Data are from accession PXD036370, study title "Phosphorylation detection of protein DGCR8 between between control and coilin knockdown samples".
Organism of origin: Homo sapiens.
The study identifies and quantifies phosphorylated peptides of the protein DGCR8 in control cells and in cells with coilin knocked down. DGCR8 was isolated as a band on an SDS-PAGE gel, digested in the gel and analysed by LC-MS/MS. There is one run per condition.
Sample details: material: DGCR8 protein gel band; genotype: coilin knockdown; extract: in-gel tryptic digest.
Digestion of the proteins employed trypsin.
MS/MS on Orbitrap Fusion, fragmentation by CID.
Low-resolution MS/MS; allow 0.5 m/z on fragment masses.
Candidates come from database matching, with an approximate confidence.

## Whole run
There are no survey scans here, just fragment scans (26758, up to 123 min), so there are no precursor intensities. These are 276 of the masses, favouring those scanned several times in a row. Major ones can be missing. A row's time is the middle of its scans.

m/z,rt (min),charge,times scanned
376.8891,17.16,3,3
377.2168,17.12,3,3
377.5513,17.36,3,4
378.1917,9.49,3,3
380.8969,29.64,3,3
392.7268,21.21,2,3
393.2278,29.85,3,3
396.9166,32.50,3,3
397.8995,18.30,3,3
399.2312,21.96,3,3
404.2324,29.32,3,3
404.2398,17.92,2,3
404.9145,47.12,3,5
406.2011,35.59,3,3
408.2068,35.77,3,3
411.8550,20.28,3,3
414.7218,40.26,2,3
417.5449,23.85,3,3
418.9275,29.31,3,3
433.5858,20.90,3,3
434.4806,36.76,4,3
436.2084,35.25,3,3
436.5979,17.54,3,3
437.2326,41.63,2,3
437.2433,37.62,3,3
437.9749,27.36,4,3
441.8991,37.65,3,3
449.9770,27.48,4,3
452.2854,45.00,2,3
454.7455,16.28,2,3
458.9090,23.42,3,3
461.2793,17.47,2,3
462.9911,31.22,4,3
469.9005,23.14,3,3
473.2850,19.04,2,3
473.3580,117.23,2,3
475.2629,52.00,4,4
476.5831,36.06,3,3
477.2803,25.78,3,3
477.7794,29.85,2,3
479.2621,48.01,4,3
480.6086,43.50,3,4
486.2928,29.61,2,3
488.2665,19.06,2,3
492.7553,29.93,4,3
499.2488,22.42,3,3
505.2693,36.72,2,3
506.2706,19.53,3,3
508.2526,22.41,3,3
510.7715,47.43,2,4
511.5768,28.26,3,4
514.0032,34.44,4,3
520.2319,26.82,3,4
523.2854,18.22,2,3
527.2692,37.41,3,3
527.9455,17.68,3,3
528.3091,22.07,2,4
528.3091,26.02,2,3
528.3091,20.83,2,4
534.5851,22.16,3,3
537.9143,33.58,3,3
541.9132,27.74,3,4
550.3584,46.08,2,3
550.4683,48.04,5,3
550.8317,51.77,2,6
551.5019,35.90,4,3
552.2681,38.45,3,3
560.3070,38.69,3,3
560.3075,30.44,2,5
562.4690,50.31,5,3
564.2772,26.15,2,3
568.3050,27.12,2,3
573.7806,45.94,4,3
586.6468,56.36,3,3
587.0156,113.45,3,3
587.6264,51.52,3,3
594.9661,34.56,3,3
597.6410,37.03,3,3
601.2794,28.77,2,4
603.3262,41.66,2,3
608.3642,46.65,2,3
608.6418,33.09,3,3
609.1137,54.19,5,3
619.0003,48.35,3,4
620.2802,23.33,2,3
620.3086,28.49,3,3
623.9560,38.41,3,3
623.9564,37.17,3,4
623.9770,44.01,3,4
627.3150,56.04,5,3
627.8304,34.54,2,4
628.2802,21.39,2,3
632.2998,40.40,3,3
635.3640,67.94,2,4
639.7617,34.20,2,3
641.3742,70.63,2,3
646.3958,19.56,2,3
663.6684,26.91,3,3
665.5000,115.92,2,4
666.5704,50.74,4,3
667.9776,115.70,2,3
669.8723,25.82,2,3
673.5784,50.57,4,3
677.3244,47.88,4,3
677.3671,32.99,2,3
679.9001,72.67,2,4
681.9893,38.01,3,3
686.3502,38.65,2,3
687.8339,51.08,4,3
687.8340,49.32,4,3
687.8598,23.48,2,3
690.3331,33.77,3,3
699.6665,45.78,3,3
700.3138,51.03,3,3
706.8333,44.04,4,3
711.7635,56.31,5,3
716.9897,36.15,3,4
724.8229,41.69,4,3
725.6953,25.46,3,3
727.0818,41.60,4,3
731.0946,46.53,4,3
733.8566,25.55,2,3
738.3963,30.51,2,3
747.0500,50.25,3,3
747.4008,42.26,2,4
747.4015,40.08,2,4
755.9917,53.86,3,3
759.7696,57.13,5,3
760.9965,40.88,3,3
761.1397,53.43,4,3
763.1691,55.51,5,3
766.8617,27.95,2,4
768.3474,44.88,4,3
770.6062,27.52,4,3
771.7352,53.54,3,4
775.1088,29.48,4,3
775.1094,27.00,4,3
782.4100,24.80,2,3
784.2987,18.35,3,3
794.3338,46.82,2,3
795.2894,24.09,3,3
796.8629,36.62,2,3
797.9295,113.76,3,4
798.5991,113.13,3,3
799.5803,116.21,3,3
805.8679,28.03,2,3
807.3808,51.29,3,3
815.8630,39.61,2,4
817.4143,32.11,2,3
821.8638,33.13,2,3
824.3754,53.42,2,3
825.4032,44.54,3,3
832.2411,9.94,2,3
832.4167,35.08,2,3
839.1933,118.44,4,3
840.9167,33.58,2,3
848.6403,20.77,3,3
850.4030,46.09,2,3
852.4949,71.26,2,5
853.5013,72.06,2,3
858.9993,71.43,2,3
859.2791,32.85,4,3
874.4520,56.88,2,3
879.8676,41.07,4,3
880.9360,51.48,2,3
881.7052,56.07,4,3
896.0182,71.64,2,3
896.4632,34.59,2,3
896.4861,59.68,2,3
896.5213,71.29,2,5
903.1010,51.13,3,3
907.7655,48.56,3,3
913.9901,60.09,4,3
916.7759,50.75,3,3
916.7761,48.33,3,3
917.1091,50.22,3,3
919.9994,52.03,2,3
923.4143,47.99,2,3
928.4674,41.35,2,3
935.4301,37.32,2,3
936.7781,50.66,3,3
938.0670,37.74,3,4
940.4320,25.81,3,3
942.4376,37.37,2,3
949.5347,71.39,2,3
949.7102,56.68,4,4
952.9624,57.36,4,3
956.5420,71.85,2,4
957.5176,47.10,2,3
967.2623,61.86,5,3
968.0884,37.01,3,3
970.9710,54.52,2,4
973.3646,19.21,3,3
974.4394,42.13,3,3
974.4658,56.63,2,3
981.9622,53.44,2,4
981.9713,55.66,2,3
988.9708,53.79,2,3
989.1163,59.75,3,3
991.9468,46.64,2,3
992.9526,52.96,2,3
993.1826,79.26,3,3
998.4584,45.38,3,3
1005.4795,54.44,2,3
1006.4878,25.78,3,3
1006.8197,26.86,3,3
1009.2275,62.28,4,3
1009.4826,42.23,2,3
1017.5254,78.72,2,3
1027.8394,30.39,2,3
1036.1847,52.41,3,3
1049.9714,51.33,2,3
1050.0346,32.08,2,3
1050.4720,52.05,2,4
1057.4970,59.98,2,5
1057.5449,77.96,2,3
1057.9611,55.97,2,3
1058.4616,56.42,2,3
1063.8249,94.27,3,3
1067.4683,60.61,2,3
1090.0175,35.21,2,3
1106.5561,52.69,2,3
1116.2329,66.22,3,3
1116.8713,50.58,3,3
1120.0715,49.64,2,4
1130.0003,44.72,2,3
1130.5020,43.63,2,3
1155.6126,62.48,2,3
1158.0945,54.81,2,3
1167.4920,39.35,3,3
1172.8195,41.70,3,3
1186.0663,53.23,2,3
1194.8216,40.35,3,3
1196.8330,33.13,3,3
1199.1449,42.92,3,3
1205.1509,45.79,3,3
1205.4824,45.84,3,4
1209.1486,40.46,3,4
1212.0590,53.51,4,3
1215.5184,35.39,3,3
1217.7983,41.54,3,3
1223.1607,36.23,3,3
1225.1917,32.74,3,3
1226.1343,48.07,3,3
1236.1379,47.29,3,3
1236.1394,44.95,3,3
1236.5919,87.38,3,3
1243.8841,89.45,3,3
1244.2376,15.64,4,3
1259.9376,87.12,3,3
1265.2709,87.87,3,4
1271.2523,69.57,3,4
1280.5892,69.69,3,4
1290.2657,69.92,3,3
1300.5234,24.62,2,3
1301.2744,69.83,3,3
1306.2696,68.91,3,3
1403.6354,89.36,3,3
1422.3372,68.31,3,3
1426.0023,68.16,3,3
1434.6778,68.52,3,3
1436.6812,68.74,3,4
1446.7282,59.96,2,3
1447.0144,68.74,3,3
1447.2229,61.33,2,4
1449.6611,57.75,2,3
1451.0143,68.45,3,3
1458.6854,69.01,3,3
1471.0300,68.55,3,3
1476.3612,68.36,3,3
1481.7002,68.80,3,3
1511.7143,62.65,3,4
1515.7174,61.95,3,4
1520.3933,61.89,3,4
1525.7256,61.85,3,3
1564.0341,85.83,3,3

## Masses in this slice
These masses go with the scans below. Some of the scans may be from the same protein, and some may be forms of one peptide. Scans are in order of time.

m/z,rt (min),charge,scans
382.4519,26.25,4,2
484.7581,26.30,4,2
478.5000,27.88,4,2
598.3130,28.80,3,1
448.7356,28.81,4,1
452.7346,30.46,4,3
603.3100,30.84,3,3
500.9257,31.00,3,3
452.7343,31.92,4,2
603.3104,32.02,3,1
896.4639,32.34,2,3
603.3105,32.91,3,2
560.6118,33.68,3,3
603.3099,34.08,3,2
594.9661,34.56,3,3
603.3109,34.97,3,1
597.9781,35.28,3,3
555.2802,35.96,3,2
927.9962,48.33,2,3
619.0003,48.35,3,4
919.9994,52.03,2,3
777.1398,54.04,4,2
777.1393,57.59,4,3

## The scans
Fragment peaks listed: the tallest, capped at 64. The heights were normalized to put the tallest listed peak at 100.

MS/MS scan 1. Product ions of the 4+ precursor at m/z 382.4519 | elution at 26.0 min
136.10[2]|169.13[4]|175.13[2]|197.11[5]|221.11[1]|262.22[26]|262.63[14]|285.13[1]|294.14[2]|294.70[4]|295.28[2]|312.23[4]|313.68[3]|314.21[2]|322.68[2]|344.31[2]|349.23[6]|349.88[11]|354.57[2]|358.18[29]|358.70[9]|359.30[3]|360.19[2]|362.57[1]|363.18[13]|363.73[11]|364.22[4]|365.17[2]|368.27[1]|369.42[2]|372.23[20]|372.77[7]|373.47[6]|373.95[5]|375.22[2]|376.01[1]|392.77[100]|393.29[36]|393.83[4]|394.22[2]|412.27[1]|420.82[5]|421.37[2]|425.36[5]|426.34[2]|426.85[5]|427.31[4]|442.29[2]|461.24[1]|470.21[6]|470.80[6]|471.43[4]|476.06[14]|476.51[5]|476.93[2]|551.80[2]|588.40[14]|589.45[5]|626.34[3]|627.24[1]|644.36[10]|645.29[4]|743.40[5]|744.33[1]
Plausible peptides:
1. TFHNSGVPVYLHR 0.99
From: Microprocessor complex subunit DGCR8 (DGCR8, Q8WYQ5)
Identified fragments: 312.23: y2+, 425.36: y3+, 588.40: y4+, 392.77: y6++, 262.22: y6+++, 442.29: y7++, 476.06: y12+++, 644.36: b6+, 322.68: b6++, 743.40: b7+, 372.23: b7++, 420.82: b8++, 551.80: b10++, 626.34: b6-H2O+, 363.18: b7-H2O++, 358.18: a3+, 136.10: immonium Y, 426.34: y3+ isotope, 589.45: y4+ isotope, 627.24: b6-H2O+ isotope, 645.29: b6+ isotope, 744.33: b7+ isotope

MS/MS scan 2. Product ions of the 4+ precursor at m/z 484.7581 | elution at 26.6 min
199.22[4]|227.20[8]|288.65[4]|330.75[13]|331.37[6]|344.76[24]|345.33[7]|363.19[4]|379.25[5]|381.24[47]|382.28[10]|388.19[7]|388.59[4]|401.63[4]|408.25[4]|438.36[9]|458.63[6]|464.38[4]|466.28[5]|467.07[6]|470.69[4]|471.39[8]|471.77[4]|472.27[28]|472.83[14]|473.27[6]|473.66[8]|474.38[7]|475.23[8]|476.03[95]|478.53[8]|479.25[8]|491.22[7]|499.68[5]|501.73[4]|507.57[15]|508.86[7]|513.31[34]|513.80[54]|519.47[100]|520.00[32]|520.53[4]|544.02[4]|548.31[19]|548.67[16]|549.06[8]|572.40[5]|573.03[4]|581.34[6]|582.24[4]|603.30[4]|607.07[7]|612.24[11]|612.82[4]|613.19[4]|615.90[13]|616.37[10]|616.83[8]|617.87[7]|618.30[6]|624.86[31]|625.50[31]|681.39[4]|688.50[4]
Plausible peptides: unidentified

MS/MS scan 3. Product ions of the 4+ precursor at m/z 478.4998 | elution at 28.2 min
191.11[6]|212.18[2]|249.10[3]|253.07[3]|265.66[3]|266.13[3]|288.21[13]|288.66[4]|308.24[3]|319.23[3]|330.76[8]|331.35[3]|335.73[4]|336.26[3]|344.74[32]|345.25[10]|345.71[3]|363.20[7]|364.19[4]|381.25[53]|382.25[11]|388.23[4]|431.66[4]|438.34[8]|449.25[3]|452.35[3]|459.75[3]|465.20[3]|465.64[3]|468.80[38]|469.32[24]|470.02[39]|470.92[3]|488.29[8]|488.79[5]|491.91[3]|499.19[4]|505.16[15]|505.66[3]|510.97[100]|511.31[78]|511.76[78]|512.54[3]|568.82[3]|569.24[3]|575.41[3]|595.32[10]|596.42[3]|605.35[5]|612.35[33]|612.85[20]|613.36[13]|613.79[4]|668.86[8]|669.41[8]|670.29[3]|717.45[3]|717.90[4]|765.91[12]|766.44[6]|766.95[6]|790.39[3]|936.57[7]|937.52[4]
Plausible peptides:
1. KHDPPLSSIPC(triox)LHYKK 0.80
From: Microprocessor complex subunit DGCR8 (DGCR8, Q8WYQ5), if the peptide is right
Identified fragments: 438.34: y3+, 936.57: y7+, 468.80: y7++, 568.82: y9++, 717.45: y12++, 765.91: y13++, 510.97: y13+++, 595.32: y15+++, 266.13: b2+, 381.25: b3+, 488.29: b9++, 505.16: y13-H2O+++, 363.20: b3-H2O+, 344.74: b6++ or y5++, 612.35: y10++ or b11++, 382.25: b3+ isotope, 937.52: y7+ isotope

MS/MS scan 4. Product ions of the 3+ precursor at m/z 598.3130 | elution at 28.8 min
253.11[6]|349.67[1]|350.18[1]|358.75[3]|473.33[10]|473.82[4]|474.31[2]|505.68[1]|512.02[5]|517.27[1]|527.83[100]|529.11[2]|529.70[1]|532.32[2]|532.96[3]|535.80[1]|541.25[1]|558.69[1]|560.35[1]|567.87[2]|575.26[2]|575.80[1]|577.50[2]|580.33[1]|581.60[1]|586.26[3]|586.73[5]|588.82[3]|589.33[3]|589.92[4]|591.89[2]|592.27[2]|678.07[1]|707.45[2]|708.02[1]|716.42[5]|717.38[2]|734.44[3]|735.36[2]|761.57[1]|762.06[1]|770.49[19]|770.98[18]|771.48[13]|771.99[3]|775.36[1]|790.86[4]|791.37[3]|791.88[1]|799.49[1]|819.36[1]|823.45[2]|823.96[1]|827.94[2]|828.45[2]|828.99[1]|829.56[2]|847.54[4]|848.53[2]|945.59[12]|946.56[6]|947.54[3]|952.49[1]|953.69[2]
Plausible peptides:
1. HDPPLSSIPC(cam)LHYKK at M+1 0.99
From: Microprocessor complex subunit DGCR8 (DGCR8, Q8WYQ5)
Identified fragments: 945.59: y7+, 770.49: y13++, 827.94: y14++, 253.11: b2+, 734.44: b7+, 847.54: b8+, 823.45: b14++, 716.42: b7-H2O+, 717.38: b7-H2O+ isotope, 946.56: y7+ isotope

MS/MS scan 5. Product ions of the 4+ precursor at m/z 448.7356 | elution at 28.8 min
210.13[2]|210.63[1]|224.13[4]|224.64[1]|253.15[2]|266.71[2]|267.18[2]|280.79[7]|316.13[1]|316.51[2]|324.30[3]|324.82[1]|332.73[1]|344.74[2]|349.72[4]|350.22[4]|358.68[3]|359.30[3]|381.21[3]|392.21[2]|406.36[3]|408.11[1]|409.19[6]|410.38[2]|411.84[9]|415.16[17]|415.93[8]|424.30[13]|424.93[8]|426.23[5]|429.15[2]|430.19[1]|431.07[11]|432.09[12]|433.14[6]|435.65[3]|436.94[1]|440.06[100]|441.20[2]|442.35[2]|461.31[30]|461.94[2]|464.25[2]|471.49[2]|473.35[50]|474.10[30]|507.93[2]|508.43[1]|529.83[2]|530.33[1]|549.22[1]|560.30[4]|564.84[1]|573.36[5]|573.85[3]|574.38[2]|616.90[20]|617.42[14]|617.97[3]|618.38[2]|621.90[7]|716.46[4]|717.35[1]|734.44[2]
Plausible peptides:
1. HDPPLSSIPC(cam)LHYKK 0.99
From: Microprocessor complex subunit DGCR8 (DGCR8, Q8WYQ5)
Identified fragments: 473.35: y7++, 573.36: y9++, 616.90: y10++, 411.84: y10+++, 253.15: b2+, 350.22: b3+, 560.30: b5+, 734.44: b7+, 424.30: b8++, 415.16: b8-H2O++

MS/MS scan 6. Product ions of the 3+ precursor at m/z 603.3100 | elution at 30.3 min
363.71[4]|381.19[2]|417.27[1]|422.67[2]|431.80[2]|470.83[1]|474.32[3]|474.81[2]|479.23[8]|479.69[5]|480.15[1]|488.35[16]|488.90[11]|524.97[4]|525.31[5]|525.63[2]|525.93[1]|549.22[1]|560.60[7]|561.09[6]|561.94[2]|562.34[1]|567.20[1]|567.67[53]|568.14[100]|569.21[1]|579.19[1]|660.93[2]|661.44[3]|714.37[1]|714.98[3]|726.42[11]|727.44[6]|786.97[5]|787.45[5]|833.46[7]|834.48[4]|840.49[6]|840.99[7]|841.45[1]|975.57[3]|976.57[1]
Plausible peptides:
1. KHDPPLSSIPC(cam)LH(ox)YK 0.30
2. KHDPPLSSIP(ox)C(cam)LHYK 0.05
The peaks do not settle the modification site.
From: Microprocessor complex subunit DGCR8 (DGCR8, Q8WYQ5), if the peptide is right
Identified fragments (first sequence): 833.46: y6+, 840.49: y14++, 381.19: b3+, 431.80: b8++, 975.57: b9+, 488.35: b9++, 834.48: y6+ isotope, 976.57: b9+ isotope

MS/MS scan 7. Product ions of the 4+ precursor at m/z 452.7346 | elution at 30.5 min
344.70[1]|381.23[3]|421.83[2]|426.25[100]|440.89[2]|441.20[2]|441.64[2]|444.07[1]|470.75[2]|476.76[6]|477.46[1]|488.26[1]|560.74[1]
Plausible peptides:
1. KHDPPLSSIPC(cam)LH(ox)YK 0.35
From: Microprocessor complex subunit DGCR8 (DGCR8, Q8WYQ5), if the peptide is right
Identified fragments: 476.76: y12+++, 381.23: b3+

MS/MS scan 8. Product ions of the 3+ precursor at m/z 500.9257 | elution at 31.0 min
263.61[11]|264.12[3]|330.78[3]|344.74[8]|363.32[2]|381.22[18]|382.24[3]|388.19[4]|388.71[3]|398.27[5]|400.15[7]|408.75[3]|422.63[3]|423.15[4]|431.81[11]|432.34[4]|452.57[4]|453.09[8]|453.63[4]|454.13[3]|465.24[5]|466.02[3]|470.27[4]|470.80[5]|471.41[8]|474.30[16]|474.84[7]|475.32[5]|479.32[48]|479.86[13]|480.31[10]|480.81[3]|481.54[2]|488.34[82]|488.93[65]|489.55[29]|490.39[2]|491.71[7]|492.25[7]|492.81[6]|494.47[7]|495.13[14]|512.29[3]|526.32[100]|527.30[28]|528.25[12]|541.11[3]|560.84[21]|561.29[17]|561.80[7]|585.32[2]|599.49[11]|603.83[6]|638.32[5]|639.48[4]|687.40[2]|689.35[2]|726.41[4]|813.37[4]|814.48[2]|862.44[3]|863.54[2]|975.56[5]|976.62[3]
Plausible peptides:
1. KHDPPLSSIPC(cam)LH 0.99
From: Microprocessor complex subunit DGCR8 (DGCR8, Q8WYQ5)
Identified fragments: 526.32: y4+, 263.61: y4++, 726.41: y6+, 813.37: y7+, 512.29: y9++, 560.84: y10++, 381.22: b3+, 344.74: b6++, 862.44: b8+, 431.81: b8++, 975.56: b9+, 488.34: b9++, 479.32: b9-H2O++, 495.13: precursor-H2O+++, 382.24: b3+ isotope, 527.30: y4+ isotope, 814.48: y7+ isotope, 976.62: b9+ isotope

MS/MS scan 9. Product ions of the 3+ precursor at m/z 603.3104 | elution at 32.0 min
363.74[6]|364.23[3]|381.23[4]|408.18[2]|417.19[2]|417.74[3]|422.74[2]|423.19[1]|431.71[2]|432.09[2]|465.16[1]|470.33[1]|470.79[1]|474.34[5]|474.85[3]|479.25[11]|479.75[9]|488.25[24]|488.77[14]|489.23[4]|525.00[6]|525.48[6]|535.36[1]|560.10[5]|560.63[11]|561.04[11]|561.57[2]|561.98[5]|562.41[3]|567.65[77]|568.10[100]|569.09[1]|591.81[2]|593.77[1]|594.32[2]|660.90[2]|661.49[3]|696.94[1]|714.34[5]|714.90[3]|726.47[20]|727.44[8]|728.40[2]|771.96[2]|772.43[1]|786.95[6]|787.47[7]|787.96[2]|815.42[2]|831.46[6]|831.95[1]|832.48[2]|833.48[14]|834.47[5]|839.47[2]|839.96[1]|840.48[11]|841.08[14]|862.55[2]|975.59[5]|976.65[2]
Plausible peptides:
1. KHDPPLSSIPC(cam)LH(ox)YK 0.45
2. KHDPPLSSIP(ox)C(cam)LHYK 0.40
The peaks do not settle the modification site.
From: Microprocessor complex subunit DGCR8 (DGCR8, Q8WYQ5)
Identified fragments (first sequence): 833.48: y6+, 561.04: y9++, 714.34: y12++, 771.96: y13++, 840.48: y14++, 381.23: b3+, 862.55: b8+, 975.59: b9+, 488.25: b9++, 364.23: b3-NH3+, 479.25: b9-H2O++, 834.47: y6+ isotope, 976.65: b9+ isotope

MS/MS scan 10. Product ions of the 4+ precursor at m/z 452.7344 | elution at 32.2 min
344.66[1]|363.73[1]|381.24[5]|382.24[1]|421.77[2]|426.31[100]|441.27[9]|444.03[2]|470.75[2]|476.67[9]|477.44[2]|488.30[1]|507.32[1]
Plausible peptides:
1. KHDPPLSSIPC(cam)LH(ox)YK 0.25
2. KHDPPLSSIP(ox)C(cam)LHYK 0.10
The peaks do not settle the modification site.
From: Microprocessor complex subunit DGCR8 (DGCR8, Q8WYQ5), if the peptide is right
Identified fragments (first sequence): 476.67: y12+++, 381.24: b3+, 382.24: b3+ isotope

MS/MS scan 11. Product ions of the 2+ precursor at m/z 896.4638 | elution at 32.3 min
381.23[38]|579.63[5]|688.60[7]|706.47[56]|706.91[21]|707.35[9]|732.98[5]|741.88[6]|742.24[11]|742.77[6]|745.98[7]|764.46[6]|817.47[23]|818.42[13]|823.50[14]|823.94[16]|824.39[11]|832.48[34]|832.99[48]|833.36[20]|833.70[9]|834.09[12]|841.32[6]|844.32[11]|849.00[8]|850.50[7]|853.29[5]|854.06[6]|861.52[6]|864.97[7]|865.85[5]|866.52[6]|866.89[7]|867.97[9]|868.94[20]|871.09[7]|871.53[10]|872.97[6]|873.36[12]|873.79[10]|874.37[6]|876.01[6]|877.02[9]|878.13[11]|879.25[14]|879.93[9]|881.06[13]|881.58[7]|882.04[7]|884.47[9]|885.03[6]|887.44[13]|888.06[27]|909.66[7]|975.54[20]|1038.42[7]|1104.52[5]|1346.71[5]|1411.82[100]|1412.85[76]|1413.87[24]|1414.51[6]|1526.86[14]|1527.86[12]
Compared with scan 8, the neutral mass is about 291.16 Da heavier. The peaks in common include that scan's b3+ and b9+. Shifted by that mass, divided by the ion's charge: scan 8's y4+ to 817.47 (y6+ here), y7+ to 1104.52 (y9+ here), y10++ to 706.47 (y12++ here).
Plausible peptides:
1. KHDPPLSSIPC(cam)LHYK 0.99
From: Microprocessor complex subunit DGCR8 (DGCR8, Q8WYQ5)
Identified fragments: 817.47: y6+, 1104.52: y9+, 1411.82: y12+, 706.47: y12++, 1526.86: y13+, 832.48: y14++, 381.23: b3+, 688.60: b6+, 975.54: b9+, 823.50: b14++ or y14-H2O++, 887.44: precursor-H2O++, 818.42: y6+ isotope, 1412.85: y12+ isotope, 1527.86: y13+ isotope

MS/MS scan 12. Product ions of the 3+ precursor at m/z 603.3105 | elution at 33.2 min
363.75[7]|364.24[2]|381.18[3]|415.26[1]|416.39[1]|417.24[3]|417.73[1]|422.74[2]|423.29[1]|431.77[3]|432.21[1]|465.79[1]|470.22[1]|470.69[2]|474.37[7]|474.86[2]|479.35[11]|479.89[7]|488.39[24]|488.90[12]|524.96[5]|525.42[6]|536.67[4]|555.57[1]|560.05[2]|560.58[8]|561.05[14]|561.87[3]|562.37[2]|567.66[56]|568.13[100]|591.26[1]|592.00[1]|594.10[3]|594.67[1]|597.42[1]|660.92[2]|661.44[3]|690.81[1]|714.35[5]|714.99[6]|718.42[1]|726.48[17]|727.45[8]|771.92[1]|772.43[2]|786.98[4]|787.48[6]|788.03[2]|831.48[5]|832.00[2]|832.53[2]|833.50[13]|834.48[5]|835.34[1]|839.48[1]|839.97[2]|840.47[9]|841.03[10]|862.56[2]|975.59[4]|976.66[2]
Compared with scan 11, this peptide measures about 16.00 Da heavier. The peaks in common include that scan's b3+ and b9+. Moved by the same mass, divided by the ion's charge: scan 11's y6+ to 833.50, y12++ to 714.35, y14++ to 840.47.
Plausible peptides:
1. KHDPPLSSIPC(cam)LH(ox)YK 0.65
From: Microprocessor complex subunit DGCR8 (DGCR8, Q8WYQ5), if the peptide is right
Identified fragments: 833.50: y6+, 561.05: y9++, 714.35: y12++, 840.47: y14++, 381.18: b3+, 862.56: b8+, 431.77: b8++, 975.59: b9+, 488.39: b9++, 479.35: b9-H2O++, 834.48: y6+ isotope, 976.66: b9+ isotope

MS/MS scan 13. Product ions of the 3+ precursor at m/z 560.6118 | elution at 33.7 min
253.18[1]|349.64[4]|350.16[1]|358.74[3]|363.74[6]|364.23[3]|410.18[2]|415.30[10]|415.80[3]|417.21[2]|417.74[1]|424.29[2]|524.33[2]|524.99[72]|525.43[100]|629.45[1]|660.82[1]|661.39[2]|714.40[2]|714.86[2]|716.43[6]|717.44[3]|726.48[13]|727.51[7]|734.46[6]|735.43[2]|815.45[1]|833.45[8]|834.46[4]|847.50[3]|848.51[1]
Plausible peptides:
1. HDPPLSSIPC(cam)LH(ox)YK 0.30
2. HDPPLSSIP(ox)C(cam)LHYK 0.10
The peaks do not settle the modification site.
From: Microprocessor complex subunit DGCR8 (DGCR8, Q8WYQ5), if the peptide is right
Identified fragments (first sequence): 833.45: y6+, 714.40: y12++, 734.46: b7+, 847.50: b8+, 424.29: b8++, 716.43: b7-H2O+, 358.74: b7-H2O++, 415.30: b8-H2O++, 717.44: b7-H2O+ isotope, 735.43: b7+ isotope, 834.46: y6+ isotope, 848.51: b8+ isotope

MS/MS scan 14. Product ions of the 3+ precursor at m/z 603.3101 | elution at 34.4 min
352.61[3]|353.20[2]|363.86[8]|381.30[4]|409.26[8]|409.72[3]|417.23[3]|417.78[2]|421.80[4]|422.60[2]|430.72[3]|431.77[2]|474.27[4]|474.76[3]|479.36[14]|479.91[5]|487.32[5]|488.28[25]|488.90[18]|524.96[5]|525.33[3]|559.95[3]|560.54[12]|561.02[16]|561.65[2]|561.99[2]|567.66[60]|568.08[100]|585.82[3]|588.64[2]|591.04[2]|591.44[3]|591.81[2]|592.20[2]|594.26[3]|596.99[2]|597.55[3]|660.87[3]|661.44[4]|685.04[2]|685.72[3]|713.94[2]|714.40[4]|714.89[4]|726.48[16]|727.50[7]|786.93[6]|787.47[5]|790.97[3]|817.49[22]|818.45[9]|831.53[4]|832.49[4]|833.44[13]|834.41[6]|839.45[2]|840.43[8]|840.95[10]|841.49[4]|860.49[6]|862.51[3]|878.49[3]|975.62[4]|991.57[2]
Plausible peptides:
1. KHDPPLSSIPC(cam)LH(ox)YK 0.45
2. KHDPPLSSIP(ox)C(cam)LHYK 0.05
3. KHDP(ox)PLSSIPC(cam)LHYK 0.05
4. KHDPP(ox)LSSIPC(cam)LHYK 0.05
The peaks do not settle the modification site.
From: Microprocessor complex subunit DGCR8 (DGCR8, Q8WYQ5), if the peptide is right
Identified fragments (first sequence): 833.44: y6+, 561.02: y9++, 840.43: y14++, 381.30: b3+, 862.51: b8+, 975.62: b9+, 488.28: b9++, 479.36: b9-H2O++, 353.20: a3+, 834.41: y6+ isotope

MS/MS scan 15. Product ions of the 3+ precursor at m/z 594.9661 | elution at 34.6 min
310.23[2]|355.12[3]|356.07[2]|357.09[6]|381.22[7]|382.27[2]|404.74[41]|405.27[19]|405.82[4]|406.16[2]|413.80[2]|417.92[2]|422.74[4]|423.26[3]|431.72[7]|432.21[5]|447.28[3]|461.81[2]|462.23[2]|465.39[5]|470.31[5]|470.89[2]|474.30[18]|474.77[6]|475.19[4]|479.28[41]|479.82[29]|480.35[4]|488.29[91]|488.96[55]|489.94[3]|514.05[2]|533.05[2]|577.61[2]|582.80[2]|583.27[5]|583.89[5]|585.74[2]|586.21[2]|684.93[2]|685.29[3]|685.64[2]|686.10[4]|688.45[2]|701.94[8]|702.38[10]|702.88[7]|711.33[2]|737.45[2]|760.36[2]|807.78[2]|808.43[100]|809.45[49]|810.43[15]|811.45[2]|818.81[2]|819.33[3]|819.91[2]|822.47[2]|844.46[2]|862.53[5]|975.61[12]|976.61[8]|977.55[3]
Relative to scan 11, the neutral mass is about 9.04 Da lighter. Shared peaks include scan 11's b3+ and b9+. Shifted by that mass, divided by the ion's charge: scan 11's y6+ to 808.43, y12++ to 701.94.
Plausible peptides:
1. KHDPPLSSIPC(triox)LHYK 0.85
From: Microprocessor complex subunit DGCR8 (DGCR8, Q8WYQ5)
Identified fragments: 447.28: y3+, 711.33: y5+, 808.43: y6+, 404.74: y6++, 701.94: y12++, 381.22: b3+, 862.53: b8+, 975.61: b9+, 488.29: b9++, 737.45: b13++, 479.28: b9-H2O++, 382.27: b3+ isotope, 809.45: y6+ isotope, 976.61: b9+ isotope

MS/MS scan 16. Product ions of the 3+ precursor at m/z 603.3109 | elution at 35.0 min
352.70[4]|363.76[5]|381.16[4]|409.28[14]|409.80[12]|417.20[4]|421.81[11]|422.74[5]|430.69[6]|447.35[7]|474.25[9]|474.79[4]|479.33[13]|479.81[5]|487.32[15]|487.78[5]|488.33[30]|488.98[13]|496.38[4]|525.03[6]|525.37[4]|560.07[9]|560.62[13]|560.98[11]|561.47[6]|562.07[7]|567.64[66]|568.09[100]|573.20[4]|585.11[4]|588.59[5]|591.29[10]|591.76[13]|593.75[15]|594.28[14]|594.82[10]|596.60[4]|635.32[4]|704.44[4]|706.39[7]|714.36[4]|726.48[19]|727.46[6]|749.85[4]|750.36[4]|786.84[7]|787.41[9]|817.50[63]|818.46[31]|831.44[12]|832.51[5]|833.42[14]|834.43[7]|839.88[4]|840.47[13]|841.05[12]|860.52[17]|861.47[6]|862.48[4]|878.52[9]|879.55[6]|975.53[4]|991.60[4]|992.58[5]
Plausible peptides:
1. KHDP(ox)PLSSIPC(cam)LHYK 0.30
2. KHDPP(ox)LSSIPC(cam)LHYK 0.30
3. KH(ox)DPPLSSIPC(cam)LHYK 0.10
The peaks do not settle the modification site.
From: Microprocessor complex subunit DGCR8 (DGCR8, Q8WYQ5), if the peptide is right
Identified fragments (first sequence): 447.35: y3+, 817.50: y6+, 409.28: y6++, 840.47: y14++, 560.98: y14+++, 381.16: b3+, 591.29: b5+, 704.44: b6+, 878.52: b8+, 991.60: b9+, 496.38: b9++, 860.52: b8-H2O+, 487.32: b9-H2O++, 831.44: b14++ or y14-H2O++, 818.46: y6+ isotope, 861.47: b8-H2O+ isotope, 879.55: b8+ isotope

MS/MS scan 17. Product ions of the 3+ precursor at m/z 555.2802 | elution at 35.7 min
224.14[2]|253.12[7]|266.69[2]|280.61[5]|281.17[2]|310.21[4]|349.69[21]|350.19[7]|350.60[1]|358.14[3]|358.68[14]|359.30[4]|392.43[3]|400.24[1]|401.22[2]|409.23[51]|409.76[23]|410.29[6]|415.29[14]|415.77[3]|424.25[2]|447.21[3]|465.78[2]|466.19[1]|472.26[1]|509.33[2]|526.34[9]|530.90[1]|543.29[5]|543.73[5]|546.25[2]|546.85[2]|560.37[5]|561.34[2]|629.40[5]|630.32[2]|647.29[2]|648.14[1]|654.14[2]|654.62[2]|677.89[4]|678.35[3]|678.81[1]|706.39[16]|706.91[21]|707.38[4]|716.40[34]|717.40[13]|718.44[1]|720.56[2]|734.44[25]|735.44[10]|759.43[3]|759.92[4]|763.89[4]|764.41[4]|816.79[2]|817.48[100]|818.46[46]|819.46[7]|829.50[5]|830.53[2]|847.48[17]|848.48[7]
Against scan 11, the neutral mass is about 128.09 Da lighter. Shared peaks include that scan's y6+ and y12++. Moved by the same mass: scan 11's b3+ to 253.12 (b2+ here), b9+ to 847.48 (b8+ here).
Plausible peptides:
1. HDPPLSSIPC(cam)LHYK 0.99
From: Microprocessor complex subunit DGCR8 (DGCR8, Q8WYQ5)
Identified fragments: 310.21: y2+, 817.48: y6+, 409.23: y6++, 465.78: y7++, 509.33: y8++, 706.39: y12++, 763.89: y13++, 253.12: b2+, 350.19: b3+, 647.29: b6+, 734.44: b7+, 847.48: b8+, 424.25: b8++, 677.89: b12++, 759.43: b13++, 629.40: b6-H2O+, 716.40: b7-H2O+, 358.68: b7-H2O++, 829.50: b8-H2O+, 415.29: b8-H2O++, 630.32: b6-H2O+ isotope, 648.14: b6+ isotope, 717.40: b7-H2O+ isotope, 735.44: b7+ isotope, 818.46: y6+ isotope, 830.53: b8-H2O+ isotope, 848.48: b8+ isotope

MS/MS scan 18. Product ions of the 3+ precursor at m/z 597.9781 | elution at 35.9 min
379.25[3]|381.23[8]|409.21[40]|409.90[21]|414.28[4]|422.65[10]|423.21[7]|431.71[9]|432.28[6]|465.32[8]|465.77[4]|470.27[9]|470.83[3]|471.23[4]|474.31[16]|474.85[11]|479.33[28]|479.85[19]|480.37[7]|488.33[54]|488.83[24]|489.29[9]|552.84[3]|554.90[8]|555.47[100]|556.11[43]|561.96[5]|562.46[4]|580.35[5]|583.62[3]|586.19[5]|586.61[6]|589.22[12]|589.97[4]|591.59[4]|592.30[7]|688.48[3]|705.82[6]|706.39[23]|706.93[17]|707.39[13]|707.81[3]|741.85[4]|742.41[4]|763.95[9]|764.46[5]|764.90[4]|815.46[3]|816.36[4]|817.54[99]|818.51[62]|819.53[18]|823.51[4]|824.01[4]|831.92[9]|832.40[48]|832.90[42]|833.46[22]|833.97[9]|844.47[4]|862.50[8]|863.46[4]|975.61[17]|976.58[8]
Same neutral mass as scan 11, at another charge, but 4 min later. The peaks in common include scan 11's b3+, b6+, b9+, y6+, y12++ and y14++.
Plausible peptides:
1. KHDPPLSSIPC(cam)LHYK 0.99
From: Microprocessor complex subunit DGCR8 (DGCR8, Q8WYQ5)
Identified fragments: 817.54: y6+, 409.21: y6++, 552.84: y9++, 706.39: y12++, 763.95: y13++, 832.40: y14++, 555.47: y14+++, 381.23: b3+, 688.48: b6+, 862.50: b8+, 431.71: b8++, 975.61: b9+, 488.33: b9++, 741.85: b13++, 479.33: b9-H2O++, 818.51: y6+ isotope, 863.46: b8+ isotope, 976.58: b9+ isotope

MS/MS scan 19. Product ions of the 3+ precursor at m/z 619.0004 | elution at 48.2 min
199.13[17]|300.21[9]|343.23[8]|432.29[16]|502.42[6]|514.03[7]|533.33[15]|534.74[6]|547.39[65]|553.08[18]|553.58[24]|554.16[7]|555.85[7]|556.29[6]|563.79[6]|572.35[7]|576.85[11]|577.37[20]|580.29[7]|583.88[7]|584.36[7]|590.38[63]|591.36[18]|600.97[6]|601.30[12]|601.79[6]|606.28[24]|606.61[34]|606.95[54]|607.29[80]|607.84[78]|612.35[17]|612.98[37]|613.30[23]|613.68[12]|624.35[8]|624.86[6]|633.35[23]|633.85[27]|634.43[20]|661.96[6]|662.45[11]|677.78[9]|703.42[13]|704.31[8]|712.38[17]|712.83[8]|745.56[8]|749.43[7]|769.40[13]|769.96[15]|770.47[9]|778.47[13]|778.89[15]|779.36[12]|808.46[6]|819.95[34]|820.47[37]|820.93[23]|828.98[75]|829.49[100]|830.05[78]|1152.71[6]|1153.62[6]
Plausible peptides:
1. VVTW(ox)SRPYFLGTGSIR 0.90
From: Microprocessor complex subunit DGCR8 (DGCR8, Q8WYQ5)
Identified fragments: 432.29: y4+, 533.33: y5+, 590.38: y6+, 703.42: y7+, 555.85: y10++, 677.78: y12++, 778.89: y13++, 828.98: y14++, 553.08: y14+++, 199.13: b2+, 300.21: b3+, 502.42: b4+, 745.56: b6+, 1152.71: b9+, 576.85: b9++, 633.35: b10++, 661.96: b11++, 712.38: b12++, 572.35: y6-H2O+, 769.40: y13-H2O++, 624.35: b10-H2O++, 612.98: precursor-H2O+++, 591.36: y6+ isotope

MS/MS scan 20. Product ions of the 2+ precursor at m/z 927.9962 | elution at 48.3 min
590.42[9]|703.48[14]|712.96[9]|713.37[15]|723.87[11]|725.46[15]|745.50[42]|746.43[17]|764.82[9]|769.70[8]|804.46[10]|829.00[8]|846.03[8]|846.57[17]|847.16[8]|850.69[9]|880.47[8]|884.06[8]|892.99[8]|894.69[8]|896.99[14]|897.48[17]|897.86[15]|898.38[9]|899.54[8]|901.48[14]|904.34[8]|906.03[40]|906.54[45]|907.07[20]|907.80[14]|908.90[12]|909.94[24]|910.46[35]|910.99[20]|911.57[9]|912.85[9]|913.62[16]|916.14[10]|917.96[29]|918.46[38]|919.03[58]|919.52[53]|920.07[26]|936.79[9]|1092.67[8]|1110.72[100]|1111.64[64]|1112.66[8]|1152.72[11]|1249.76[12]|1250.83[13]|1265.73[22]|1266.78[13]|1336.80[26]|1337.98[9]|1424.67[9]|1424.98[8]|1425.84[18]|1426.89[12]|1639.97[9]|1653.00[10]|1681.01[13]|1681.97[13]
Plausible peptides:
1. VVTW(ox)SRPYFLGTGSIR 0.40
From: Microprocessor complex subunit DGCR8 (DGCR8, Q8WYQ5), if the peptide is right
Identified fragments: 590.42: y6+, 703.48: y7+, 850.69: y8+, 1110.72: y10+, 829.00: y14++, 745.50: b6+, 1152.72: b9+, 1265.73: b10+, 1681.01: b15+, 1092.67: y10-H2O+, 1249.76: y11-NH3+, 1336.80: y12-NH3+, 769.70: y13-H2O++, 1639.97: y14-NH3+, 919.03: precursor-H2O++, 746.43: b6+ isotope, 1111.64: y10+ isotope, 1337.98: y12-NH3+ isotope, 1681.97: b15+ isotope

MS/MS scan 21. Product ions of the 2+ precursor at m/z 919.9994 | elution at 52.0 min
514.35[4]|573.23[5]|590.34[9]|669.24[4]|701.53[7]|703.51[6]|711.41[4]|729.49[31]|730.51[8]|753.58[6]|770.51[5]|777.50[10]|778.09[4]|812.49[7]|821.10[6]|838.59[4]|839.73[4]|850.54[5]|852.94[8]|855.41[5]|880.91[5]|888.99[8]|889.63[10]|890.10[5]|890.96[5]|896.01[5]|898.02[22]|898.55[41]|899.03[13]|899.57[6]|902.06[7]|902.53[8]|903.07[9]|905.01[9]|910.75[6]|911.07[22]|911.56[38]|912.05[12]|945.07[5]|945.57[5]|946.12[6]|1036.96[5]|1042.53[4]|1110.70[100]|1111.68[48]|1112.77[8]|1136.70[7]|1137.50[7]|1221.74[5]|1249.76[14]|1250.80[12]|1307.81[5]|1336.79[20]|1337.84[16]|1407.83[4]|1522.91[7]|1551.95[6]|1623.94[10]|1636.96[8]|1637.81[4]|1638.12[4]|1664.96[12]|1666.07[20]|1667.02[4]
Relative to scan 19, this peptide measures about 16.00 Da lighter. The peaks in common include scan 19's y6+ and y7+. Moved by the same mass, divided by the ion's charge: that scan's b6+ to 729.49, b9+ to 1136.70, y13++ to 770.51, y14++ to 821.10.
Plausible peptides:
1. VVTWSRPYFLGTGSIR 0.99
From: Microprocessor complex subunit DGCR8 (DGCR8, Q8WYQ5)
Identified fragments: 590.34: y6+, 703.51: y7+, 850.54: y8+, 1110.70: y10+, 770.51: y13++, 821.10: y14++, 729.49: b6+, 1136.70: b9+, 1249.76: b10+, 1407.83: b12+, 1551.95: b14+, 1664.96: b15+, 1336.79: y12-NH3+, 1522.91: y13-NH3+, 1623.94: y14-NH3+, 711.41: b6-H2O+, 701.53: a6+, 1221.74: a10+, 1636.96: a15+, 911.07: precursor-H2O++, 730.51: b6+ isotope, 1111.68: y10+ isotope, 1250.80: b10+ isotope, 1337.84: y12-NH3+ isotope

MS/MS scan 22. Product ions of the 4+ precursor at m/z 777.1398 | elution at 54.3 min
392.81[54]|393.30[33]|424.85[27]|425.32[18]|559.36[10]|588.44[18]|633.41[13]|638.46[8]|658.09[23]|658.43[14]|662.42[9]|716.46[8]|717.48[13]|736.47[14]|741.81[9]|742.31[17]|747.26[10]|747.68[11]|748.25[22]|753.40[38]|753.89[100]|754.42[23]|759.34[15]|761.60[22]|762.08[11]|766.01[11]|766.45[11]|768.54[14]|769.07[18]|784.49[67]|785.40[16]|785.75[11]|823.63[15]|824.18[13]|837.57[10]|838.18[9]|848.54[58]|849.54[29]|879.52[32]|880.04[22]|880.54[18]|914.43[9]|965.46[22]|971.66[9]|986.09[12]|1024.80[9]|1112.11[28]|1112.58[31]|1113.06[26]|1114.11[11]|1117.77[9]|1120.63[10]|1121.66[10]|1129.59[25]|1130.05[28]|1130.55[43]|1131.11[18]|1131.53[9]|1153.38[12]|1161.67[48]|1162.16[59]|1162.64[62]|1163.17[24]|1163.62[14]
Plausible peptides:
1. GRPPTEPLPDGW(ox)IM(ox)TFHNSGVPVYLHR 0.30
From: Microprocessor complex subunit DGCR8 (DGCR8, Q8WYQ5), if the peptide is right
Identified fragments: 425.32: y3+, 588.44: y4+, 784.49: y6+, 392.81: y6++, 837.57: y14++, 1129.59: y19++, 753.40: y19+++, 638.46: b6+, 848.54: b8+, 424.85: b8++, 1117.77: b11+, 559.36: b11++, 914.43: b16++, 1112.11: b20++, 1161.67: b21++, 766.45: y6-H2O+, 785.40: y6+ isotope, 849.54: b8+ isotope

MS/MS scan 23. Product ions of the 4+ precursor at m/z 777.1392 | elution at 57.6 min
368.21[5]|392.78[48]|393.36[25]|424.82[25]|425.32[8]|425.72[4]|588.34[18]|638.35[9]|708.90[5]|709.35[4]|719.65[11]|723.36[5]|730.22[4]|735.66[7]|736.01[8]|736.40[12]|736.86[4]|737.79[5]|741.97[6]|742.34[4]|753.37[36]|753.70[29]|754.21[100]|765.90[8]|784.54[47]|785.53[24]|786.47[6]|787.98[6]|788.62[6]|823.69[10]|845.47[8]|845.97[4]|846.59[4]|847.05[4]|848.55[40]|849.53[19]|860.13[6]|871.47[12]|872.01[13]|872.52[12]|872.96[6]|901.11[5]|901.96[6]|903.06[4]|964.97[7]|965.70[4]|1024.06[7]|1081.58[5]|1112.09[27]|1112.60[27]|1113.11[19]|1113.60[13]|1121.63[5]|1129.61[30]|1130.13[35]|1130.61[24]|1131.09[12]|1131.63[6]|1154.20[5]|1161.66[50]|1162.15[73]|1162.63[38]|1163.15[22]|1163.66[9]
Plausible peptides:
1. GRPPTEPLPDGWIM(diox)TFHNSGVPVYLHR 0.35
From: Microprocessor complex subunit DGCR8 (DGCR8, Q8WYQ5), if the peptide is right
Identified fragments: 425.32: y3+, 588.34: y4+, 784.54: y6+, 392.78: y6++, 845.47: y14++, 901.96: y15++, 1129.61: y19++, 753.37: y19+++, 823.69: y21+++, 638.35: b6+, 368.21: b7++, 848.55: b8+, 424.82: b8++, 708.90: b13++, 1112.09: b20++, 1161.66: b21++, 785.53: y6+ isotope, 849.53: b8+ isotope

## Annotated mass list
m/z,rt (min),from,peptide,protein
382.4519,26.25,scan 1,TFHNSGVPVYLHR,DGCR8
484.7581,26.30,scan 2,unassigned,-
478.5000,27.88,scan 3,KHDPPLSSIPC(triox)LHYKK (uncertain),"DGCR8, if the peptide is right"
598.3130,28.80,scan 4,HDPPLSSIPC(cam)LHYKK at M+1,DGCR8
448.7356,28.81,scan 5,HDPPLSSIPC(cam)LHYKK,DGCR8
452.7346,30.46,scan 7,KHDPPLSSIPC(cam)LH(ox)YK (only a guess),"DGCR8, if the peptide is right"
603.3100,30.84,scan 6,KHDPPLSSIPC(cam)LH(ox)YK (only a guess),"DGCR8, if the peptide is right"
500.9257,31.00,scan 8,KHDPPLSSIPC(cam)LH,DGCR8
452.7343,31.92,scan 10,KHDPPLSSIPC(cam)LH(ox)YK (only a guess),"DGCR8, if the peptide is right"
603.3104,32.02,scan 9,KHDPPLSSIPC(cam)LH(ox)YK (site uncertain),DGCR8
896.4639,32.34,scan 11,KHDPPLSSIPC(cam)LHYK,DGCR8
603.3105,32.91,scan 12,KHDPPLSSIPC(cam)LH(ox)YK (uncertain),"DGCR8, if the peptide is right"
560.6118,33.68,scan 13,HDPPLSSIPC(cam)LH(ox)YK (only a guess),"DGCR8, if the peptide is right"
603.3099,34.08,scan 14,KHDPPLSSIPC(cam)LH(ox)YK (only a guess),"DGCR8, if the peptide is right"
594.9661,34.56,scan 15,KHDPPLSSIPC(triox)LHYK,DGCR8
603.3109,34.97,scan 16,KHDP(ox)PLSSIPC(cam)LHYK (only a guess),"DGCR8, if the peptide is right"
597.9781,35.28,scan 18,KHDPPLSSIPC(cam)LHYK,DGCR8
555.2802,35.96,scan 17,HDPPLSSIPC(cam)LHYK,DGCR8
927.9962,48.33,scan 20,VVTW(ox)SRPYFLGTGSIR (only a guess),"DGCR8, if the peptide is right"
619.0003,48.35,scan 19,VVTW(ox)SRPYFLGTGSIR,DGCR8
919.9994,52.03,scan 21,VVTWSRPYFLGTGSIR,DGCR8
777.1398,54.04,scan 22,GRPPTEPLPDGW(ox)IM(ox)TFHNSGVPVYLHR (only a guess),"DGCR8, if the peptide is right"
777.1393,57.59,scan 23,GRPPTEPLPDGWIM(diox)TFHNSGVPVYLHR (only a guess),"DGCR8, if the peptide is right"

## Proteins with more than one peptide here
- Scans 1, 4, 5, 8, 9, 11, 15, 17, 18, 19 and 21: 6 peptides of Microprocessor complex subunit DGCR8 (DGCR8, Q8WYQ5). These scans cover residues 310-322 and 326-357 of its 773 residues. Scans 3, 6, 7, 10, 12, 13, 14, 16, 20, 22 and 23 may belong here too.